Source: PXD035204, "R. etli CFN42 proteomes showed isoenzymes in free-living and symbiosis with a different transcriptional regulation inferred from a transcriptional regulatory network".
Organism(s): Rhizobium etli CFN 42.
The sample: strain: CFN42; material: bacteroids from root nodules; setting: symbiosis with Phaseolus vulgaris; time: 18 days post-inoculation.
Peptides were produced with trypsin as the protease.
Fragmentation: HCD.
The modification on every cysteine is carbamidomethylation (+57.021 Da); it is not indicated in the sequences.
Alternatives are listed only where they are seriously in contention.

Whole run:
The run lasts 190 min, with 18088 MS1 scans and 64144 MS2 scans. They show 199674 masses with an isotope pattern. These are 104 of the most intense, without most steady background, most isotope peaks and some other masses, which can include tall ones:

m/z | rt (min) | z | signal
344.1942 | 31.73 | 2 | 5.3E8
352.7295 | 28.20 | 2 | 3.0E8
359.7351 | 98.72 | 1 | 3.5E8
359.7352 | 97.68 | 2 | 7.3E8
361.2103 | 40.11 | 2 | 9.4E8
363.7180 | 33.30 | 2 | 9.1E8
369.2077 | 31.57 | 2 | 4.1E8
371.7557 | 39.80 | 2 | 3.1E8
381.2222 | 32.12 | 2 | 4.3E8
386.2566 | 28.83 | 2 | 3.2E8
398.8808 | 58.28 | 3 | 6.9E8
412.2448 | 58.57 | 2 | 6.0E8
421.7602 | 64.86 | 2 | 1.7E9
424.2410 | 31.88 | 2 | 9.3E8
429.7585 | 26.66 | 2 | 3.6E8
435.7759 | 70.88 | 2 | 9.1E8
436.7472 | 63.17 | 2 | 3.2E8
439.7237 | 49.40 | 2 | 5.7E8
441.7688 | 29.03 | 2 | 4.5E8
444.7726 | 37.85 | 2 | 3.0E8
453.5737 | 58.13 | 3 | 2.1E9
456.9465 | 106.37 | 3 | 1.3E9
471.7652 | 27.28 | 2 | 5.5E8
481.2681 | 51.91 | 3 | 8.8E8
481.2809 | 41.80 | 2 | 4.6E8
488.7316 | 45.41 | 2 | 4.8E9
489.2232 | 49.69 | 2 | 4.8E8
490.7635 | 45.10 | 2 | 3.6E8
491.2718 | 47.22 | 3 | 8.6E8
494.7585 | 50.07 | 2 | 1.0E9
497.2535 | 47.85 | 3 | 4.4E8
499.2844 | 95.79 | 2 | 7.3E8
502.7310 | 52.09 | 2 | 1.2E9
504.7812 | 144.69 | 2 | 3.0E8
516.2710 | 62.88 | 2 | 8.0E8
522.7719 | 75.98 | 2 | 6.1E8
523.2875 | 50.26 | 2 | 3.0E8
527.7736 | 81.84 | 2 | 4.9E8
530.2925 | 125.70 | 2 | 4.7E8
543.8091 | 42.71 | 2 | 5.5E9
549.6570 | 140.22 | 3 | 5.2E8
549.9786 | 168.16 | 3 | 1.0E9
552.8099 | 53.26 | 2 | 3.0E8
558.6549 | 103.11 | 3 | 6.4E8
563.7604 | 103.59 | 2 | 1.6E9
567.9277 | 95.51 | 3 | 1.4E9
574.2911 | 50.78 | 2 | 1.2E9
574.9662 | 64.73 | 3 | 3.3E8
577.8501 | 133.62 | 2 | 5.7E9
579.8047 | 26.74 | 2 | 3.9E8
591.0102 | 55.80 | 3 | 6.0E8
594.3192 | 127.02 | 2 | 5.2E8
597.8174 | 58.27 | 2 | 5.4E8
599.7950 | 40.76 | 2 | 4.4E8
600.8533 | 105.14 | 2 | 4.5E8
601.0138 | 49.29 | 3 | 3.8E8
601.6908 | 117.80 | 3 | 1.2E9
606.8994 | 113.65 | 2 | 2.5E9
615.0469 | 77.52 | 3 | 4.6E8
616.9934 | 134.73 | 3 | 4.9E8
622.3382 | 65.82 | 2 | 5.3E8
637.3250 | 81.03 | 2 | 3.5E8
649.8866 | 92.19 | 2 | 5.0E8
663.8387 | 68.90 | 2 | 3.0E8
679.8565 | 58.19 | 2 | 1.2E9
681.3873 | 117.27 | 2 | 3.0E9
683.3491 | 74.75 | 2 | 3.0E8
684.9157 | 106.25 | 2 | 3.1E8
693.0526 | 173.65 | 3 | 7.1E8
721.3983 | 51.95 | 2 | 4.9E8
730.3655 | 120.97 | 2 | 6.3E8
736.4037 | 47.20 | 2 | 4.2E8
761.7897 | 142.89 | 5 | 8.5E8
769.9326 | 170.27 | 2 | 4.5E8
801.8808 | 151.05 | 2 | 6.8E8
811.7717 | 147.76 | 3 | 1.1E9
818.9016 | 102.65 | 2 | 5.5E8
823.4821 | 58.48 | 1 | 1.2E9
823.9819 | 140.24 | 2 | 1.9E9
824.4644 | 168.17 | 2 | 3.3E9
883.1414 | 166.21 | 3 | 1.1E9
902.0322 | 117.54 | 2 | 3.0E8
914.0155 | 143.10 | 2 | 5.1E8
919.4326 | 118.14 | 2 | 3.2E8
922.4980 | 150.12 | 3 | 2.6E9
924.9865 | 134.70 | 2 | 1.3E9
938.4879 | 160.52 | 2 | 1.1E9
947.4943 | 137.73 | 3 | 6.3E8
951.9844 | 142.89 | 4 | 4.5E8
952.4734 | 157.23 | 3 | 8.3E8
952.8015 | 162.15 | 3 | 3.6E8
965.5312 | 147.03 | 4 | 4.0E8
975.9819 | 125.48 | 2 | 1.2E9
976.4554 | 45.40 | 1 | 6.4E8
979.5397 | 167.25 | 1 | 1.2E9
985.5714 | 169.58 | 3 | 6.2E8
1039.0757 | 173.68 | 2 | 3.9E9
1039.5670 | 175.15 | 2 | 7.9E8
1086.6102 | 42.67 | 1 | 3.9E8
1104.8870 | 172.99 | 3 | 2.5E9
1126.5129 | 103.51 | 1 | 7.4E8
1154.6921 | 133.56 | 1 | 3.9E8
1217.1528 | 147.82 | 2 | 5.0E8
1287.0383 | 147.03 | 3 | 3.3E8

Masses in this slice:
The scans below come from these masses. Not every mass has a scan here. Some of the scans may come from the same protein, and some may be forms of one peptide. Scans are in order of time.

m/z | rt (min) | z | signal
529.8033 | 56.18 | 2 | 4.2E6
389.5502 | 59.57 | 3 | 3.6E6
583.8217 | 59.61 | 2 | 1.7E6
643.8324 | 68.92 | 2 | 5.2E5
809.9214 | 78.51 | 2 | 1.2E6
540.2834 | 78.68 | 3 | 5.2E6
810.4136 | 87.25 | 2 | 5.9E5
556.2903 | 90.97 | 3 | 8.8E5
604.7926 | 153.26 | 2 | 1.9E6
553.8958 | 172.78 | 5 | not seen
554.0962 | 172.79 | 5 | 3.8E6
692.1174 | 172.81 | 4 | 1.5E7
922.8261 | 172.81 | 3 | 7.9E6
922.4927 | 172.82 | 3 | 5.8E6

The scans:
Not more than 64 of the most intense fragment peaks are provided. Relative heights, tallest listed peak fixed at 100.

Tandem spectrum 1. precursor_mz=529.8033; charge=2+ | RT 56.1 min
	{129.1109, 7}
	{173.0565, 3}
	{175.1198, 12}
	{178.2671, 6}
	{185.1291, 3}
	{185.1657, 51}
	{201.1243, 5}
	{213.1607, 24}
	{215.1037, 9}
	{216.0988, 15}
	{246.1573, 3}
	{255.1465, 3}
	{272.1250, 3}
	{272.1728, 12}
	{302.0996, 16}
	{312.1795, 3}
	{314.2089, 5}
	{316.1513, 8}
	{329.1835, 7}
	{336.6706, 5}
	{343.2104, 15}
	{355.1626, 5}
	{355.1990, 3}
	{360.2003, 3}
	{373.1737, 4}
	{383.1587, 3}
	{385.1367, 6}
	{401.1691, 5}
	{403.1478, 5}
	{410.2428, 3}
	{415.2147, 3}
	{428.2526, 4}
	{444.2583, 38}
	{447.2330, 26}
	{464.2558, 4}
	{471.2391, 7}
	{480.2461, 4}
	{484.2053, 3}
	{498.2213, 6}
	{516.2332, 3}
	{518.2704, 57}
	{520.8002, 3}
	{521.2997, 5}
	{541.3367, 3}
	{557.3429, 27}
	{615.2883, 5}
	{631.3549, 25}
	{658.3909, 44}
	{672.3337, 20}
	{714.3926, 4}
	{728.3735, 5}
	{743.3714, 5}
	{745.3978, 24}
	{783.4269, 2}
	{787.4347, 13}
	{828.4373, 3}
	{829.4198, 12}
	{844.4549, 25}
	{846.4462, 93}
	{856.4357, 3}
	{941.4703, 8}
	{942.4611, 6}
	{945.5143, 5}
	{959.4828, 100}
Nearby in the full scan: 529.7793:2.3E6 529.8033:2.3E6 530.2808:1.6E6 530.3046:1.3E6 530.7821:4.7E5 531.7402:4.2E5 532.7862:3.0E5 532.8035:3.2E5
Assignments: y1 at 175.12, LA internal at 185.13, a2 at 185.17, VT internal at 201.12, b2 at 213.16, TN internal at 216.10, y2 at 246.16, b3 at 314.21, TNL internal at 329.18, y3 at 360.20, b4-H2O at 410.24, y8-NH3²⁺ at 415.21, b4 at 428.25, y4 at 447.23, y9-H2O²⁺ at 464.26, y5 at 518.27, p-H2O²⁺ at 520.80, b5 at 541.34, y6 at 631.35, y7-NH3 at 728.37, y7 at 745.40, y8-H2O at 828.44, y8-NH3 at 829.42, y8 at 846.45, y9 at 945.51
ID: LVTNLASNAR [99%]
From: histidine kinase (RHE_CH03009, Q2K5W0)

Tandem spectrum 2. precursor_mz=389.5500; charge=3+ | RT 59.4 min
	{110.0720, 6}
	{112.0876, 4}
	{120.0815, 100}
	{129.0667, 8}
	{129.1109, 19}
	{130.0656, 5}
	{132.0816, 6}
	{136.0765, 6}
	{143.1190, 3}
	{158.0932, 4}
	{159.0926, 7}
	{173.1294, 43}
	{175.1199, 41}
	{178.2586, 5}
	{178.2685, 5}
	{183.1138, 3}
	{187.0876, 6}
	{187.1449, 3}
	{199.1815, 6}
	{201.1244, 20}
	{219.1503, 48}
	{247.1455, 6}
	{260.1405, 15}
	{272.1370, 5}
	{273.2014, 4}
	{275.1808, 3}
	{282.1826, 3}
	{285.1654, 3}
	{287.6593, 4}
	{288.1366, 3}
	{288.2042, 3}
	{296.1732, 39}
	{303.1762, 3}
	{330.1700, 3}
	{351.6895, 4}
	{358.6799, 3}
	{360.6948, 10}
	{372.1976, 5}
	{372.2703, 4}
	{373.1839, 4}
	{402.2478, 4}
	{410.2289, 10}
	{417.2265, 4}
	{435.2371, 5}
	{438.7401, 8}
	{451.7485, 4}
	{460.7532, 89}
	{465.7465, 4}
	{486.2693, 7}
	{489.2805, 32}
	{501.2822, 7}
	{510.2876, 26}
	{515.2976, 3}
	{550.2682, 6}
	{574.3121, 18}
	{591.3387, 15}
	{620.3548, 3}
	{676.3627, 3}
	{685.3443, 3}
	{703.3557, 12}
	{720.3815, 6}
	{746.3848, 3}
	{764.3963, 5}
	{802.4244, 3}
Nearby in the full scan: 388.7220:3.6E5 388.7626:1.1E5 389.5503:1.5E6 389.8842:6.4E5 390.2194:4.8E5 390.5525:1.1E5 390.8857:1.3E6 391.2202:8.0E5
Assignments: immonium R-NH3 at 112.09, immonium F at 120.08, immonium Y at 136.08, y1-NH3 at 158.09, VT-CO internal at 173.13, y1 at 175.12, VT-H2O internal at 183.11, VT internal at 201.12, a2 at 219.15, b2 at 247.15, y4-NH3²⁺ at 287.66, y4²⁺ at 296.17, TVE internal at 330.17, y5-H2O²⁺ at 351.69, y5²⁺ at 360.69, y6²⁺ at 410.23, PYR internal at 417.23, y7-H2O²⁺ at 451.75, y7²⁺ at 460.75, y8-H2O²⁺ at 501.28, y8²⁺ at 510.29, y4-NH3 at 574.31, y4 at 591.34, y5-NH3 at 703.36, y5 at 720.38, y6-NH3 at 802.42
ID: FVTVEPYRR [99%]
From: Probable acetyltransferase protein (RHE_CH03633, Q2K448)

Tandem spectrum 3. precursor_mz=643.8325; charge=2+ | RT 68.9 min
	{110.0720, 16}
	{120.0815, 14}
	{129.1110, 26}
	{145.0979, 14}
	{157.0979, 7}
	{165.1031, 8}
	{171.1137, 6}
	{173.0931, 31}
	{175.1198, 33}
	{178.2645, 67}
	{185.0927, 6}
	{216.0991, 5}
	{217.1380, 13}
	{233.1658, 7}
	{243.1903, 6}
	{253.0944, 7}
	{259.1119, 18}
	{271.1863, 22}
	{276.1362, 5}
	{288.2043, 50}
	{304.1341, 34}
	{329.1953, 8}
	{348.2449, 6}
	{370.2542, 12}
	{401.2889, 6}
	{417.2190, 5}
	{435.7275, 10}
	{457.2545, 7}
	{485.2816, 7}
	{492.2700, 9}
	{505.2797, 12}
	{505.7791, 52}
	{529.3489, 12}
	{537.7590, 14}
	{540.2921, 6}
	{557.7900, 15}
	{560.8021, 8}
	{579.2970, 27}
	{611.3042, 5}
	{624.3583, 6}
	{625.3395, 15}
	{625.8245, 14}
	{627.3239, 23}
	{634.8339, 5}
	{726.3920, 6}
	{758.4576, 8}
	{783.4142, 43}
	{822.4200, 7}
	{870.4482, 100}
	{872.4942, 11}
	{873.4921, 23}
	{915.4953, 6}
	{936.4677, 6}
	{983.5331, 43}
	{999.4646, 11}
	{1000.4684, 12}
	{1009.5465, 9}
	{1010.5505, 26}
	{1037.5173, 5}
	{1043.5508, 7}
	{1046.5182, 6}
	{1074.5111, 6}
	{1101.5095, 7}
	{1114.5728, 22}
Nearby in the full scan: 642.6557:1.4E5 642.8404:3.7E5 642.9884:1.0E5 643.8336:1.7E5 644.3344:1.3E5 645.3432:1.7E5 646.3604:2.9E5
Assignments: immonium H at 110.07, a2 at 145.10, GV internal at 157.10, b2 at 173.09, y1 at 175.12, HD internal at 253.09, a3 at 276.14, y2 at 288.20, b3 at 304.13, b4 at 417.22, y8²⁺ at 435.73, y9²⁺ at 492.27, y4 at 540.29, y10²⁺ at 557.79, y5 at 627.32, p-H2O²⁺ at 634.83, y6 at 726.39, y7 at 783.41, y8 at 870.45, y9 at 983.53, b10 at 999.46, b10+i at 1000.47, y10 at 1114.57
ID: TAMLSGVSHDLR [99%]
From: histidine kinase (RHE_CH03009, Q2K5W0)

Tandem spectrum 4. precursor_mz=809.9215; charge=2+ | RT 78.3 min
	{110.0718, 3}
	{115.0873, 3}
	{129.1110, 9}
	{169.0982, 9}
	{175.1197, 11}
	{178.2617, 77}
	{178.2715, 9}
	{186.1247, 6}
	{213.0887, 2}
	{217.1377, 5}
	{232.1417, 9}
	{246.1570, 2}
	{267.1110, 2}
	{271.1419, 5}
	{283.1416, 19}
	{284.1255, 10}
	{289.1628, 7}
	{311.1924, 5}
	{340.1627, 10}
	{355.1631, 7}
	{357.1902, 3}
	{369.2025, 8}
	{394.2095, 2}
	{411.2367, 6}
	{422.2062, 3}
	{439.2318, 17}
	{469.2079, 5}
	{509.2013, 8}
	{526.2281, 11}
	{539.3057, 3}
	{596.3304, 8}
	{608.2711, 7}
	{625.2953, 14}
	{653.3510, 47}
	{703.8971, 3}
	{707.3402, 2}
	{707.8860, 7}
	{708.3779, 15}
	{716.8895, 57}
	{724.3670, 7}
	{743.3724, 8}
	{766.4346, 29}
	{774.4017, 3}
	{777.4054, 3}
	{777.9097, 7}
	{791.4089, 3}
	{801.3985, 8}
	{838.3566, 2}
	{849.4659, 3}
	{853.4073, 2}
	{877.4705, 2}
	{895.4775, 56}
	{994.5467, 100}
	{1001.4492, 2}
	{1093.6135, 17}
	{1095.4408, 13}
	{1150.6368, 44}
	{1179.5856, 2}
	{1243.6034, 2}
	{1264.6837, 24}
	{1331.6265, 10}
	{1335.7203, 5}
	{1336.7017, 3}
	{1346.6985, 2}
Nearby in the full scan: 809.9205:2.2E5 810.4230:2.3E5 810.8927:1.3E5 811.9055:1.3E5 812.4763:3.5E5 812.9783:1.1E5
Assignments: immonium H at 110.07, PA internal at 169.10, y1 at 175.12, DP internal at 213.09, y2 at 232.14, NGV internal at 271.14, PAN internal at 283.14, b3 at 284.13, PANG internal at 340.16, b4 at 355.16, y3 at 369.20, PANGV internal at 439.23, b5 at 469.21, b6-NH3 at 509.20, b6 at 526.23, y5 at 539.31, y6 at 596.33, b7-NH3 at 608.27, b7 at 625.30, y7 at 653.35, b8-NH3 at 707.34, y15-H2O²⁺ at 707.89, y15-NH3²⁺ at 708.38, y15²⁺ at 716.89, b8 at 724.37, y8 at 766.43, y16²⁺ at 774.40, b9 at 853.41, y9-H2O at 877.47, y9 at 895.48, y10 at 994.55, y11 at 1093.61, y12 at 1150.64, y13 at 1264.68, y14 at 1335.72
ID: ADPANGVVEIGGVAHGR [99%]
From: Probable acetyltransferase protein (RHE_CH03633, Q2K448)

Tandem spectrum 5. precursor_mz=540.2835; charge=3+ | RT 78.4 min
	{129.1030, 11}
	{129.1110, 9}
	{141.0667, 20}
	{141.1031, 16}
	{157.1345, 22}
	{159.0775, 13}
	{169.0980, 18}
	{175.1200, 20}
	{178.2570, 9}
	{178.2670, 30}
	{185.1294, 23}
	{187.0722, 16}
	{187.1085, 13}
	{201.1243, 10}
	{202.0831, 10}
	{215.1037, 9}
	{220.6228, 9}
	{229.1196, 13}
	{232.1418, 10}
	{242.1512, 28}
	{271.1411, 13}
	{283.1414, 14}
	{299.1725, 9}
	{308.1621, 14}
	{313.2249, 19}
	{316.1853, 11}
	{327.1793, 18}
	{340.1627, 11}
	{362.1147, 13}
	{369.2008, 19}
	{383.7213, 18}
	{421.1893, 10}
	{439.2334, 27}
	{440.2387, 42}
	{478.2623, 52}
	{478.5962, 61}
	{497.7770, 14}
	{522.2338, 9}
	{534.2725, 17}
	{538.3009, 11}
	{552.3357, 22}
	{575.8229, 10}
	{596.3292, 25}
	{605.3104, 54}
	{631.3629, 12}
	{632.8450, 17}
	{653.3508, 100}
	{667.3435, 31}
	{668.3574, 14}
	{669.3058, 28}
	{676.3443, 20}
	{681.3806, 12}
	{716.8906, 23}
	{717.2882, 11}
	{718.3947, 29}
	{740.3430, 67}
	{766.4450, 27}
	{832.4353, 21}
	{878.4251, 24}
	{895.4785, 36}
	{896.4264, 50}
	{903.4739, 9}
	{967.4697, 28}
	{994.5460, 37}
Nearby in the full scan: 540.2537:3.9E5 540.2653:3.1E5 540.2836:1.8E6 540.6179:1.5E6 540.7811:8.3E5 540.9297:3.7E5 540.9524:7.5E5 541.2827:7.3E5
Same neutral mass as scan 4, in a different charge state and at about the same time. The peaks in common include scan 4's y1, y2, y3, y6, y7, y9, y10 and y15²⁺.
Assignments: a2 at 159.08, y1 at 175.12, b2 at 187.07, y4²⁺ at 220.62, y2 at 232.14, NGV internal at 271.14, PAN internal at 283.14, y7²⁺ at 327.18, PANG internal at 340.16, y3 at 369.20, y8²⁺ at 383.72, y9-H2O²⁺ at 439.23, y4 at 440.24, y15³⁺ at 478.26, y15³⁺+i at 478.60, y10²⁺ at 497.78, y11-H2O²⁺ at 538.30, y12²⁺ at 575.82, y6 at 596.33, y13²⁺ at 632.85, y7 at 653.35, y14²⁺ at 668.36, y15²⁺ at 716.89, y9 at 895.48, y10 at 994.55
ID: ADPANGVVEIGGVAHGR [99%]
From: Probable acetyltransferase protein (RHE_CH03633, Q2K448)
Probable co-eluting peptide: SNCLALMDR (2+, m/z 540.25): b2 at 202.08, b3 at 362.11, y3 at 421.19, y4 at 534.27, y5 at 605.31, y6 at 718.39, y7 at 878.43

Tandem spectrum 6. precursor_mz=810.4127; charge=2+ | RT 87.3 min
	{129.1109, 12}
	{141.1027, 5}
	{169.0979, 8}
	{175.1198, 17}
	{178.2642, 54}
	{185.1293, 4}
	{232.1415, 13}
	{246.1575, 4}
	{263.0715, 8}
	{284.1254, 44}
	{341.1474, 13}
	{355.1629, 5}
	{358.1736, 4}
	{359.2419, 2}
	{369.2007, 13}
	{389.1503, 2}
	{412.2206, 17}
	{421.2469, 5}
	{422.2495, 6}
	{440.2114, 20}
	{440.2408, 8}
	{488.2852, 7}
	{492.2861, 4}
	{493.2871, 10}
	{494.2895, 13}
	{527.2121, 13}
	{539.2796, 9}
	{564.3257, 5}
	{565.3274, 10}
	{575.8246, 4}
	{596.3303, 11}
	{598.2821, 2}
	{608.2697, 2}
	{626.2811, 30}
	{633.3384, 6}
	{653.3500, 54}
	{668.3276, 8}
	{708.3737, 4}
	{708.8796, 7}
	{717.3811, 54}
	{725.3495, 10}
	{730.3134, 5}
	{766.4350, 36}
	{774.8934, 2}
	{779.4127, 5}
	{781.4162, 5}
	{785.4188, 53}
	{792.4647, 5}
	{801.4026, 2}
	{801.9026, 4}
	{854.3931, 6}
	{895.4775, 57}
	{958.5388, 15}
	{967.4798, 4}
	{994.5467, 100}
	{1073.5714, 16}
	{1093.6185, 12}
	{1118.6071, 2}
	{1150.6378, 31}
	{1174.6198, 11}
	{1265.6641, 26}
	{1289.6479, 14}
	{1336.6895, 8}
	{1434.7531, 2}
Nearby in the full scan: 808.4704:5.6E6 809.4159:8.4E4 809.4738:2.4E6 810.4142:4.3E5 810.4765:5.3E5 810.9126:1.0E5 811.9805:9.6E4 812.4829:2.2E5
Relative to scan 5, this peptide measures about 0.98 Da heavier. Shared peaks include that scan's y2, y3, y4, y6, y7, y9, y10 and y12²⁺. Moved by the same mass, divided by the ion's charge: that scan's y13²⁺ to 633.34, y15²⁺ to 717.38.
Assignments: PA-CO internal at 141.10, PA internal at 169.10, y1 at 175.12, y2 at 232.14, b3 at 284.13, PAN[Deamidated]G internal at 341.15, b4 at 355.16, y3 at 369.20, y4 at 440.24, b6 at 527.21, y12²⁺ at 575.82, y6 at 596.33, a7 at 598.28, b7-H2O at 608.27, b7 at 626.28, y13²⁺ at 633.34, y7 at 653.35, y15-H2O²⁺ at 708.37, y15-H2O²⁺+i at 708.88, y15²⁺ at 717.38, b8 at 725.35, y8 at 766.44, y16²⁺ at 774.89, p-H2O²⁺ at 801.40, p-NH3²⁺ at 801.90, b9 at 854.39, y9 at 895.48, b10 at 967.48, y10 at 994.55, y11 at 1093.62, y12 at 1150.64, y13 at 1265.66
ID: ADPAN[Deamidated]GVVEIGGVAHGR [99%]
From: Probable acetyltransferase protein (RHE_CH03633, Q2K448)

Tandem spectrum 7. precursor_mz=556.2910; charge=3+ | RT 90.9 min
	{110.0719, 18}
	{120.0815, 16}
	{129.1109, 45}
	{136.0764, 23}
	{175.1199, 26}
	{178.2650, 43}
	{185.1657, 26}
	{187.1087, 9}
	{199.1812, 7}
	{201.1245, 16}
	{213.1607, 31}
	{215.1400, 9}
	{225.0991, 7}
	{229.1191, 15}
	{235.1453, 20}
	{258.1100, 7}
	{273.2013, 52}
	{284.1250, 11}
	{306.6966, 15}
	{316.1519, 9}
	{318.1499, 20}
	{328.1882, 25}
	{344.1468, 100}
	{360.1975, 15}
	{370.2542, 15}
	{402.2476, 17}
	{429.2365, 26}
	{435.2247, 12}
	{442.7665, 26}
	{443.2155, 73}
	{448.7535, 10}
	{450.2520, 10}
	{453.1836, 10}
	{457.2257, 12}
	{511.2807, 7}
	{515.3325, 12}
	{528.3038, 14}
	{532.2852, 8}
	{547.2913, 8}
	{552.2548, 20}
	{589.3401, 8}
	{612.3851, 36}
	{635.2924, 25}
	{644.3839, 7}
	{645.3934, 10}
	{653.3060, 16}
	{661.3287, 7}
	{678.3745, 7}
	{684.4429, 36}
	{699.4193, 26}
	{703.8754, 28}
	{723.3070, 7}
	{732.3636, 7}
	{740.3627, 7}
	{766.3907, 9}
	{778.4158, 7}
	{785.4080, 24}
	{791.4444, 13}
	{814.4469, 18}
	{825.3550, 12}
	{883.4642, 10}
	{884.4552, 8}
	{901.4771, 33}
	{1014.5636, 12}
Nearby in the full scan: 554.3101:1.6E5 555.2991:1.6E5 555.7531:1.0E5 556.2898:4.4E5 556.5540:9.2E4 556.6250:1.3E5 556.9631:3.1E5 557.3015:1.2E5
Assignments: immonium H at 110.07, y1 at 175.12, b2 at 225.10, y6²⁺ at 306.70, LSD internal at 316.15, b7-H2O²⁺ at 318.15, y4 at 402.25, b5 at 453.18, y5 at 515.33, b6 at 552.25, y6 at 612.39, b7-H2O at 635.29, b7 at 653.31, y7 at 699.42, b8 at 766.39, y8 at 814.45, y9-H2O at 883.46, y9-NH3 at 884.46, y9 at 901.48, y10 at 1014.56
ID: SHGGNVTLSDSPLGGLR [99%]
From: histidine kinase (RHE_CH03009, Q2K5W0)

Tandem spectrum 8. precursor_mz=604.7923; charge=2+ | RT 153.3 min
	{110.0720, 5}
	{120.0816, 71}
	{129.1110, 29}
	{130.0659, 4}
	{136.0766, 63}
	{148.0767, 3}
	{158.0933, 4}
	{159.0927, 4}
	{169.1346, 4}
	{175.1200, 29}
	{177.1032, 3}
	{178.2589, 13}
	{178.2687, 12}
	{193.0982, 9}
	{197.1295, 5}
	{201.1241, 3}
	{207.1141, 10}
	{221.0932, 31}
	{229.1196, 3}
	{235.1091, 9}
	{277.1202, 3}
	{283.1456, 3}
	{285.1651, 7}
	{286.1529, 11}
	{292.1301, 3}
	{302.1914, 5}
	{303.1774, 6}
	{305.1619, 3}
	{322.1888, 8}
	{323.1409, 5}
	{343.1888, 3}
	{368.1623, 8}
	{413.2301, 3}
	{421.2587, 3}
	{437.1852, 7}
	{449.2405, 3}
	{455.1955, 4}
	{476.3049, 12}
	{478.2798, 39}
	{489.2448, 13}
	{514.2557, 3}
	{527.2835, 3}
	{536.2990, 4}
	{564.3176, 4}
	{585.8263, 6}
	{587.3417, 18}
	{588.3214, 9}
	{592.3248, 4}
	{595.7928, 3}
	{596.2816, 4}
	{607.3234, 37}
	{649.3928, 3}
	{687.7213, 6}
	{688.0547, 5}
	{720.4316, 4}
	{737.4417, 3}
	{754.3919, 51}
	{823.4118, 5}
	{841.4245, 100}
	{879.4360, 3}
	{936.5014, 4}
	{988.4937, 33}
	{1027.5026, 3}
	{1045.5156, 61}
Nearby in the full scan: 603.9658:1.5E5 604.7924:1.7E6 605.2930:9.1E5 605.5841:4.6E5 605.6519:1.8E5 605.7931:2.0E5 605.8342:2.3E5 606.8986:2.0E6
Assignments: immonium F at 120.08, immonium Y at 136.08, y1-NH3 at 158.09, y1 at 175.12, a2 at 193.10, FS-CO internal at 207.11, b2 at 221.09, FS internal at 235.11, FE internal at 277.12, GFS internal at 292.13, y2-NH3 at 305.16, y2 at 322.19, b3 at 368.16, y3 at 421.26, b4-H2O at 437.19, b4 at 455.20, y4 at 478.28, y9-H2O²⁺ at 514.26, p-H2O²⁺ at 595.79, p-NH3²⁺ at 596.28, y5 at 607.32, y6 at 754.39, y7-H2O at 823.41, y7 at 841.42, y8 at 988.49, y9-H2O at 1027.50, y9 at 1045.52
ID: YGFSFEGVFR [99%]
From: Probable acetyltransferase protein (RHE_CH03633, Q2K448)

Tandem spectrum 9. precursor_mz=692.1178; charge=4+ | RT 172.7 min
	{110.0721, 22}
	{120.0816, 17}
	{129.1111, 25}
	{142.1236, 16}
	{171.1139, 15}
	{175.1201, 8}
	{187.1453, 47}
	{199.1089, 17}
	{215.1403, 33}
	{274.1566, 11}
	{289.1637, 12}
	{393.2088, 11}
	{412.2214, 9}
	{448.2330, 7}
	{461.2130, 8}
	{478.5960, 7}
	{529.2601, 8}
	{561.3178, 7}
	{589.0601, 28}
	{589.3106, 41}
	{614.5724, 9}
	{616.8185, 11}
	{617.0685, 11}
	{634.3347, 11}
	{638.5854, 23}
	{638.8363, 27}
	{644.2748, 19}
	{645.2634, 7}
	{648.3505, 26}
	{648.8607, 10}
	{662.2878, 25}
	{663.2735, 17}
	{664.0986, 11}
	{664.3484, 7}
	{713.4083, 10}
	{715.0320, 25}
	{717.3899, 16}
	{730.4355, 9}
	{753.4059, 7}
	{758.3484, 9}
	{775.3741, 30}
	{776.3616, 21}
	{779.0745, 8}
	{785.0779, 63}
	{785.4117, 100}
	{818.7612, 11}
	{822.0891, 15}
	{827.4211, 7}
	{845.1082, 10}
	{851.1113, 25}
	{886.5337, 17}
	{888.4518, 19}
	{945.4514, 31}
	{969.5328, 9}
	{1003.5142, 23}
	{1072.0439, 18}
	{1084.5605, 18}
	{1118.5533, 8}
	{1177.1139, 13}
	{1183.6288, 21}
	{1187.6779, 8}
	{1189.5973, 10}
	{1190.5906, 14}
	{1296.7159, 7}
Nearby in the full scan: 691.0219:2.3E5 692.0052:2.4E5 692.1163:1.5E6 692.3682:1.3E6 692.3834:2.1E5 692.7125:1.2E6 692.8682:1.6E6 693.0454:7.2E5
Assignments: immonium H at 110.07, TP-CO internal at 171.11, y1 at 175.12, a2 at 187.15, TP internal at 199.11, b2 at 215.14, y6²⁺ at 393.21, y3 at 448.23, y12³⁺ at 478.60, y4 at 561.32, y23⁴⁺ at 638.59, y23⁴⁺+i at 638.84, y5 at 648.35, y11²⁺ at 648.86, y19³⁺ at 715.03, y12²⁺ at 717.39, y21³⁺ at 785.08, y6 at 785.41, y22³⁺ at 818.76, y23³⁺ at 851.11, y8 at 969.53, y18²⁺ at 1003.51, y19²⁺ at 1072.04, y9 at 1084.56, y21²⁺ at 1177.11, y10 at 1183.63, y11 at 1296.72
ID: ITPTPLHSDADIAHLVDALHSLWSR [99%]
From: 5-aminolevulinate synthase (hemAf, Q2JYF7)

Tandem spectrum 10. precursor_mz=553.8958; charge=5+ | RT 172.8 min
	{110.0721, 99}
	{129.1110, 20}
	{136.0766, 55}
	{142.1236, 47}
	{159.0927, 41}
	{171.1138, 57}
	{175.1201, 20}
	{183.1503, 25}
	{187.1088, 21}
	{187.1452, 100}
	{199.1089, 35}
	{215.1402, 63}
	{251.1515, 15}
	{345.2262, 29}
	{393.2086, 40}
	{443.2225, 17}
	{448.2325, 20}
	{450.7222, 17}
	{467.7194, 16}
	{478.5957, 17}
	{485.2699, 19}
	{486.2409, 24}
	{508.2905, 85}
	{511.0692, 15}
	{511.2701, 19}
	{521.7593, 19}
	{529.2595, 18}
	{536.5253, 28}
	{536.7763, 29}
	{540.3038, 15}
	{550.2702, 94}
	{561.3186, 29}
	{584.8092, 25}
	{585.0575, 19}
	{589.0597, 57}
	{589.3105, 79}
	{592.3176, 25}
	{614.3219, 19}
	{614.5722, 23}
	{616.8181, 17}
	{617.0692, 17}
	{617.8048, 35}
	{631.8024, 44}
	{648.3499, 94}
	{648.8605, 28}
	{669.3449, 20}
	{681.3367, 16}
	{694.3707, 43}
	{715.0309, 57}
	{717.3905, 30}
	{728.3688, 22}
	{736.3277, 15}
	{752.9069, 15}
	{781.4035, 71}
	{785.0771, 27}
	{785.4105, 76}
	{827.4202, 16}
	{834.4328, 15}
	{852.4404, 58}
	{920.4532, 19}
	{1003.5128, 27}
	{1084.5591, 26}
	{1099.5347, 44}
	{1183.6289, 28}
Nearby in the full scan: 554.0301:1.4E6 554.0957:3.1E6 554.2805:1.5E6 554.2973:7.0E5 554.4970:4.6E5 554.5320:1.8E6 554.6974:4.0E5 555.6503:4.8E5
Same neutral mass as scan 9, at another charge and at about the same time. Recurring here: scan 9's y9, y10, y11²⁺, y12²⁺, y12³⁺, y18²⁺, y19³⁺ and y21³⁺.
Assignments: immonium H at 110.07, immonium W at 159.09, TP-CO internal at 171.11, y1 at 175.12, a2 at 187.15, TP internal at 199.11, b2 at 215.14, LH internal at 251.15, y6²⁺ at 393.21, y3 at 448.23, y12³⁺ at 478.60, y8²⁺ at 485.27, y23⁵⁺ at 511.07, y23⁵⁺+i at 511.27, y4 at 561.32, y10²⁺ at 592.32, y5 at 648.35, y11²⁺ at 648.86, y18³⁺ at 669.34, y19³⁺ at 715.03, y12²⁺ at 717.39, y13²⁺ at 752.91, y21³⁺ at 785.08, y6 at 785.41, y18²⁺ at 1003.51, y9 at 1084.56, y10 at 1183.63
ID: ITPTPLHSDADIAHLVDALHSLWSR [99%]
From: 5-aminolevulinate synthase (hemAf, Q2JYF7)
Probable co-eluting peptide: DVPHSHGVAAAGYVASWYAVR (4+, m/z 554.03): y3 at 345.23, y4 at 508.29, y5 at 694.37, y6 at 781.40, y7 at 852.44, b12 at 1099.53

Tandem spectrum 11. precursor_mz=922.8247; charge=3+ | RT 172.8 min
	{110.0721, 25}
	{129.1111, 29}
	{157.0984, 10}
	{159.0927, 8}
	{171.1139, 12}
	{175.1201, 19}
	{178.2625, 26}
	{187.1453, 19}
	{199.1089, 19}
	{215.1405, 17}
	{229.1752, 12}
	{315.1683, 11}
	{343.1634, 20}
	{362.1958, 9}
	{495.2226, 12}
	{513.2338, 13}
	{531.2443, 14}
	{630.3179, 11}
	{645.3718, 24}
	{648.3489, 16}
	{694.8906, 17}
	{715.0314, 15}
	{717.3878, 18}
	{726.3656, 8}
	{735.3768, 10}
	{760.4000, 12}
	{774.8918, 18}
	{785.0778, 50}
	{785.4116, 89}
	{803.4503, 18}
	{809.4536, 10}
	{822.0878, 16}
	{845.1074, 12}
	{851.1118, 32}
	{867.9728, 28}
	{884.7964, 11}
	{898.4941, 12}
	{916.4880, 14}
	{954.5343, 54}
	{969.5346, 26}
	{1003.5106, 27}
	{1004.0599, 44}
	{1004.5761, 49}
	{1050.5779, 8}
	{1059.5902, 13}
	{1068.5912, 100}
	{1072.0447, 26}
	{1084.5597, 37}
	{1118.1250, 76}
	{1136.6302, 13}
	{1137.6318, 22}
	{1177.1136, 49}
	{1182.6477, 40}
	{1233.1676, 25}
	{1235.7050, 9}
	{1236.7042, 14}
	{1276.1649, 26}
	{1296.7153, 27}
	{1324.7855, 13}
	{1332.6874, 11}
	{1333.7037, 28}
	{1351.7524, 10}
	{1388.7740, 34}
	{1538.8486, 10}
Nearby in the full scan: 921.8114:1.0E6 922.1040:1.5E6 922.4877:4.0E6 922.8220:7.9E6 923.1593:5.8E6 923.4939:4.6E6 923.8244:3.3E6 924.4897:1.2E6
Assignments: immonium H at 110.07, immonium W at 159.09, y1 at 175.12, a2 at 187.15, b2 at 215.14, y5 at 648.35, y12²⁺ at 717.39, b14-H2O²⁺ at 726.37, b14²⁺ at 735.38, y6 at 785.41, y14²⁺ at 809.45, y23³⁺ at 851.11, y24³⁺ at 884.80, y7 at 898.49, p-H2O³⁺ at 916.49, y8 at 969.53, y18²⁺ at 1003.51, y19²⁺ at 1072.04, y9 at 1084.56, y21²⁺ at 1177.11, y23²⁺ at 1276.16, y11 at 1296.72, b13 at 1332.69
ID: ITPTPLHSDADIAHLVDALHSLWSR with an M+1 precursor [99%]
From: 5-aminolevulinate synthase (hemAf, Q2JYF7)

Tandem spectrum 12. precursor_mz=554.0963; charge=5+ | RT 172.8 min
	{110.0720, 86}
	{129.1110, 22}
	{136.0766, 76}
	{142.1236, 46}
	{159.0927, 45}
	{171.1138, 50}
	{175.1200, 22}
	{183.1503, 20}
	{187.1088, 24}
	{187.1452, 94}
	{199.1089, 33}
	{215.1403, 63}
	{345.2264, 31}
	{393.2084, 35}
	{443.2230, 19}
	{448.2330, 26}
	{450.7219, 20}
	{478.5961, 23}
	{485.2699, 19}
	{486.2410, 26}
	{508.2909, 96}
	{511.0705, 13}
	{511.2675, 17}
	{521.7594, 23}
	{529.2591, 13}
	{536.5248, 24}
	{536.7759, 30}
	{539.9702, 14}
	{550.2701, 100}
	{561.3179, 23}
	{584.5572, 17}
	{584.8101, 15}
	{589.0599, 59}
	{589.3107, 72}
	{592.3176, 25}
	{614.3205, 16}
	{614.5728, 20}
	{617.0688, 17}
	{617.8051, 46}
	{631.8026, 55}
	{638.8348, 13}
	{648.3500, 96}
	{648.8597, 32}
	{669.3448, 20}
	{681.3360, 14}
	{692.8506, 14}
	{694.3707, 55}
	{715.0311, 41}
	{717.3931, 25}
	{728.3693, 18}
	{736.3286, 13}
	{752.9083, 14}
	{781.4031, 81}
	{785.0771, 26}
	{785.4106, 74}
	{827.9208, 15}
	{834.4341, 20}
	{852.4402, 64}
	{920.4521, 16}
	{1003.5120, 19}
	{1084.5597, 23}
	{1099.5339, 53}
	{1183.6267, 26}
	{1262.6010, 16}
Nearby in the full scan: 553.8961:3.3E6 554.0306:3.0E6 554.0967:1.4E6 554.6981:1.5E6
Assignments: immonium H at 110.07, immonium W at 159.09, y1 at 175.12, a2 at 187.15, b2 at 215.14, y6²⁺ at 393.21, y3 at 448.23, y12³⁺ at 478.60, y8²⁺ at 485.27, y23⁵⁺ at 511.07, y23⁵⁺+i at 511.27, y14³⁺ at 539.97, y4 at 561.32, y10²⁺ at 592.32, y5 at 648.35, y11²⁺ at 648.86, y18³⁺ at 669.34, y19³⁺ at 715.03, y12²⁺ at 717.39, y13²⁺ at 752.91, y21³⁺ at 785.08, y6 at 785.41, y18²⁺ at 1003.51, y9 at 1084.56, y10 at 1183.63
ID: ITPTPLHSDADIAHLVDALHSLWSR with an M+1 precursor [99%]
From: 5-aminolevulinate synthase (hemAf, Q2JYF7)

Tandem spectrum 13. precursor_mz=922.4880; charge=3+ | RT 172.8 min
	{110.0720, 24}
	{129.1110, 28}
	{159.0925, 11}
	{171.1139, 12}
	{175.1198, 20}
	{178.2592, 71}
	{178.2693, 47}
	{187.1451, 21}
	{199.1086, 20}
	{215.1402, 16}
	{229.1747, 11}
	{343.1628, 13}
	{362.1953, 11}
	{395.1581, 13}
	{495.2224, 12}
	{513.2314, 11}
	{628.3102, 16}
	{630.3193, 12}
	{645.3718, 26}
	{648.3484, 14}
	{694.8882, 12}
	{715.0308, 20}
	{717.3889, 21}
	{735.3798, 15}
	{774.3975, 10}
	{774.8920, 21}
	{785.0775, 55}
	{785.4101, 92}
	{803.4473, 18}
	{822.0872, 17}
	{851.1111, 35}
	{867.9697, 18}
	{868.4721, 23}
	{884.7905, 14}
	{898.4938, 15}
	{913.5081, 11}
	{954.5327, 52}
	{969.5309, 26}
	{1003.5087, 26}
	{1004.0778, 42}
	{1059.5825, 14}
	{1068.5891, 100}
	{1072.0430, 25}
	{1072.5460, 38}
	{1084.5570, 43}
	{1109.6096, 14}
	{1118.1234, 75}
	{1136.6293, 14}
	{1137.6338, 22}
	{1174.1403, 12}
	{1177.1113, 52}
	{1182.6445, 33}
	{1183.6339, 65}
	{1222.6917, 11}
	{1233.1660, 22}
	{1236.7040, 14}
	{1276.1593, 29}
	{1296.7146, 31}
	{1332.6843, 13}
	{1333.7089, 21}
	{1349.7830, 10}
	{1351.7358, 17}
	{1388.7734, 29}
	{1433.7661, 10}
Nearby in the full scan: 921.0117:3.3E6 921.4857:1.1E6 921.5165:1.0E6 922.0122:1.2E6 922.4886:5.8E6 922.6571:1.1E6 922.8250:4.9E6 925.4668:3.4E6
The same neutral mass as scan 9, in a different charge state and at about the same time. Shared peaks include that scan's y9, y10, y11, y12²⁺, y18²⁺, y19²⁺, y21²⁺ and y23³⁺.
Assignments: immonium H at 110.07, immonium W at 159.09, y1 at 175.12, a2 at 187.15, b2 at 215.14, y5 at 648.35, y12²⁺ at 717.39, b14²⁺ at 735.38, y6 at 785.41, y23³⁺ at 851.11, y24³⁺ at 884.79, y7 at 898.49, y8 at 969.53, y18²⁺ at 1003.51, y19²⁺ at 1072.04, y19²⁺+i at 1072.55, y9 at 1084.56, y21²⁺ at 1177.11, y10 at 1183.63, y23²⁺ at 1276.16, y11 at 1296.71, b13 at 1332.68, y12 at 1433.77
ID: ITPTPLHSDADIAHLVDALHSLWSR [99%]
From: 5-aminolevulinate synthase (hemAf, Q2JYF7)

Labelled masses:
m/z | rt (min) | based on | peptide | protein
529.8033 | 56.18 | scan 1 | LVTNLASNAR | histidine kinase (Q2K5W0)
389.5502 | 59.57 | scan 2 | FVTVEPYRR | Probable acetyltransferase protein (Q2K448)
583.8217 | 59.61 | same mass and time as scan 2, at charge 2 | FVTVEPYRR | Probable acetyltransferase protein (Q2K448)
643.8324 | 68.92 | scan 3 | TAMLSGVSHDLR | histidine kinase (Q2K5W0)
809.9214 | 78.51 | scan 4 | ADPANGVVEIGGVAHGR | Probable acetyltransferase protein (Q2K448)
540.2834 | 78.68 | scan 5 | ADPANGVVEIGGVAHGR | Probable acetyltransferase protein (Q2K448)
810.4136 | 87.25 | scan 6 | ADPAN[Deamidated]GVVEIGGVAHGR | Probable acetyltransferase protein (Q2K448)
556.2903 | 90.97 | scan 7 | SHGGNVTLSDSPLGGLR | histidine kinase (Q2K5W0)
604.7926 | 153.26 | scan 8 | YGFSFEGVFR | Probable acetyltransferase protein (Q2K448)
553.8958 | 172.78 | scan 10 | ITPTPLHSDADIAHLVDALHSLWSR | hemAf
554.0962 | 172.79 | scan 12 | ITPTPLHSDADIAHLVDALHSLWSR with an M+1 precursor | hemAf
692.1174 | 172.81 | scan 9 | ITPTPLHSDADIAHLVDALHSLWSR | hemAf
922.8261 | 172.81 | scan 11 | ITPTPLHSDADIAHLVDALHSLWSR with an M+1 precursor | hemAf
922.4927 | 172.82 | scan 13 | ITPTPLHSDADIAHLVDALHSLWSR | hemAf

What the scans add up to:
- Scans 1, 3 and 7: 3 peptides of histidine kinase (RHE_CH03009, Q2K5W0). These scans cover residues 257-268, 359-368 and 435-451 of its 458 residues.
- Scans 2, 4, 5, 6 and 8: 3 peptides of Probable acetyltransferase protein (RHE_CH03633, Q2K448). These scans cover residues 22-30, 99-115 and 161-170 of its 231 residues.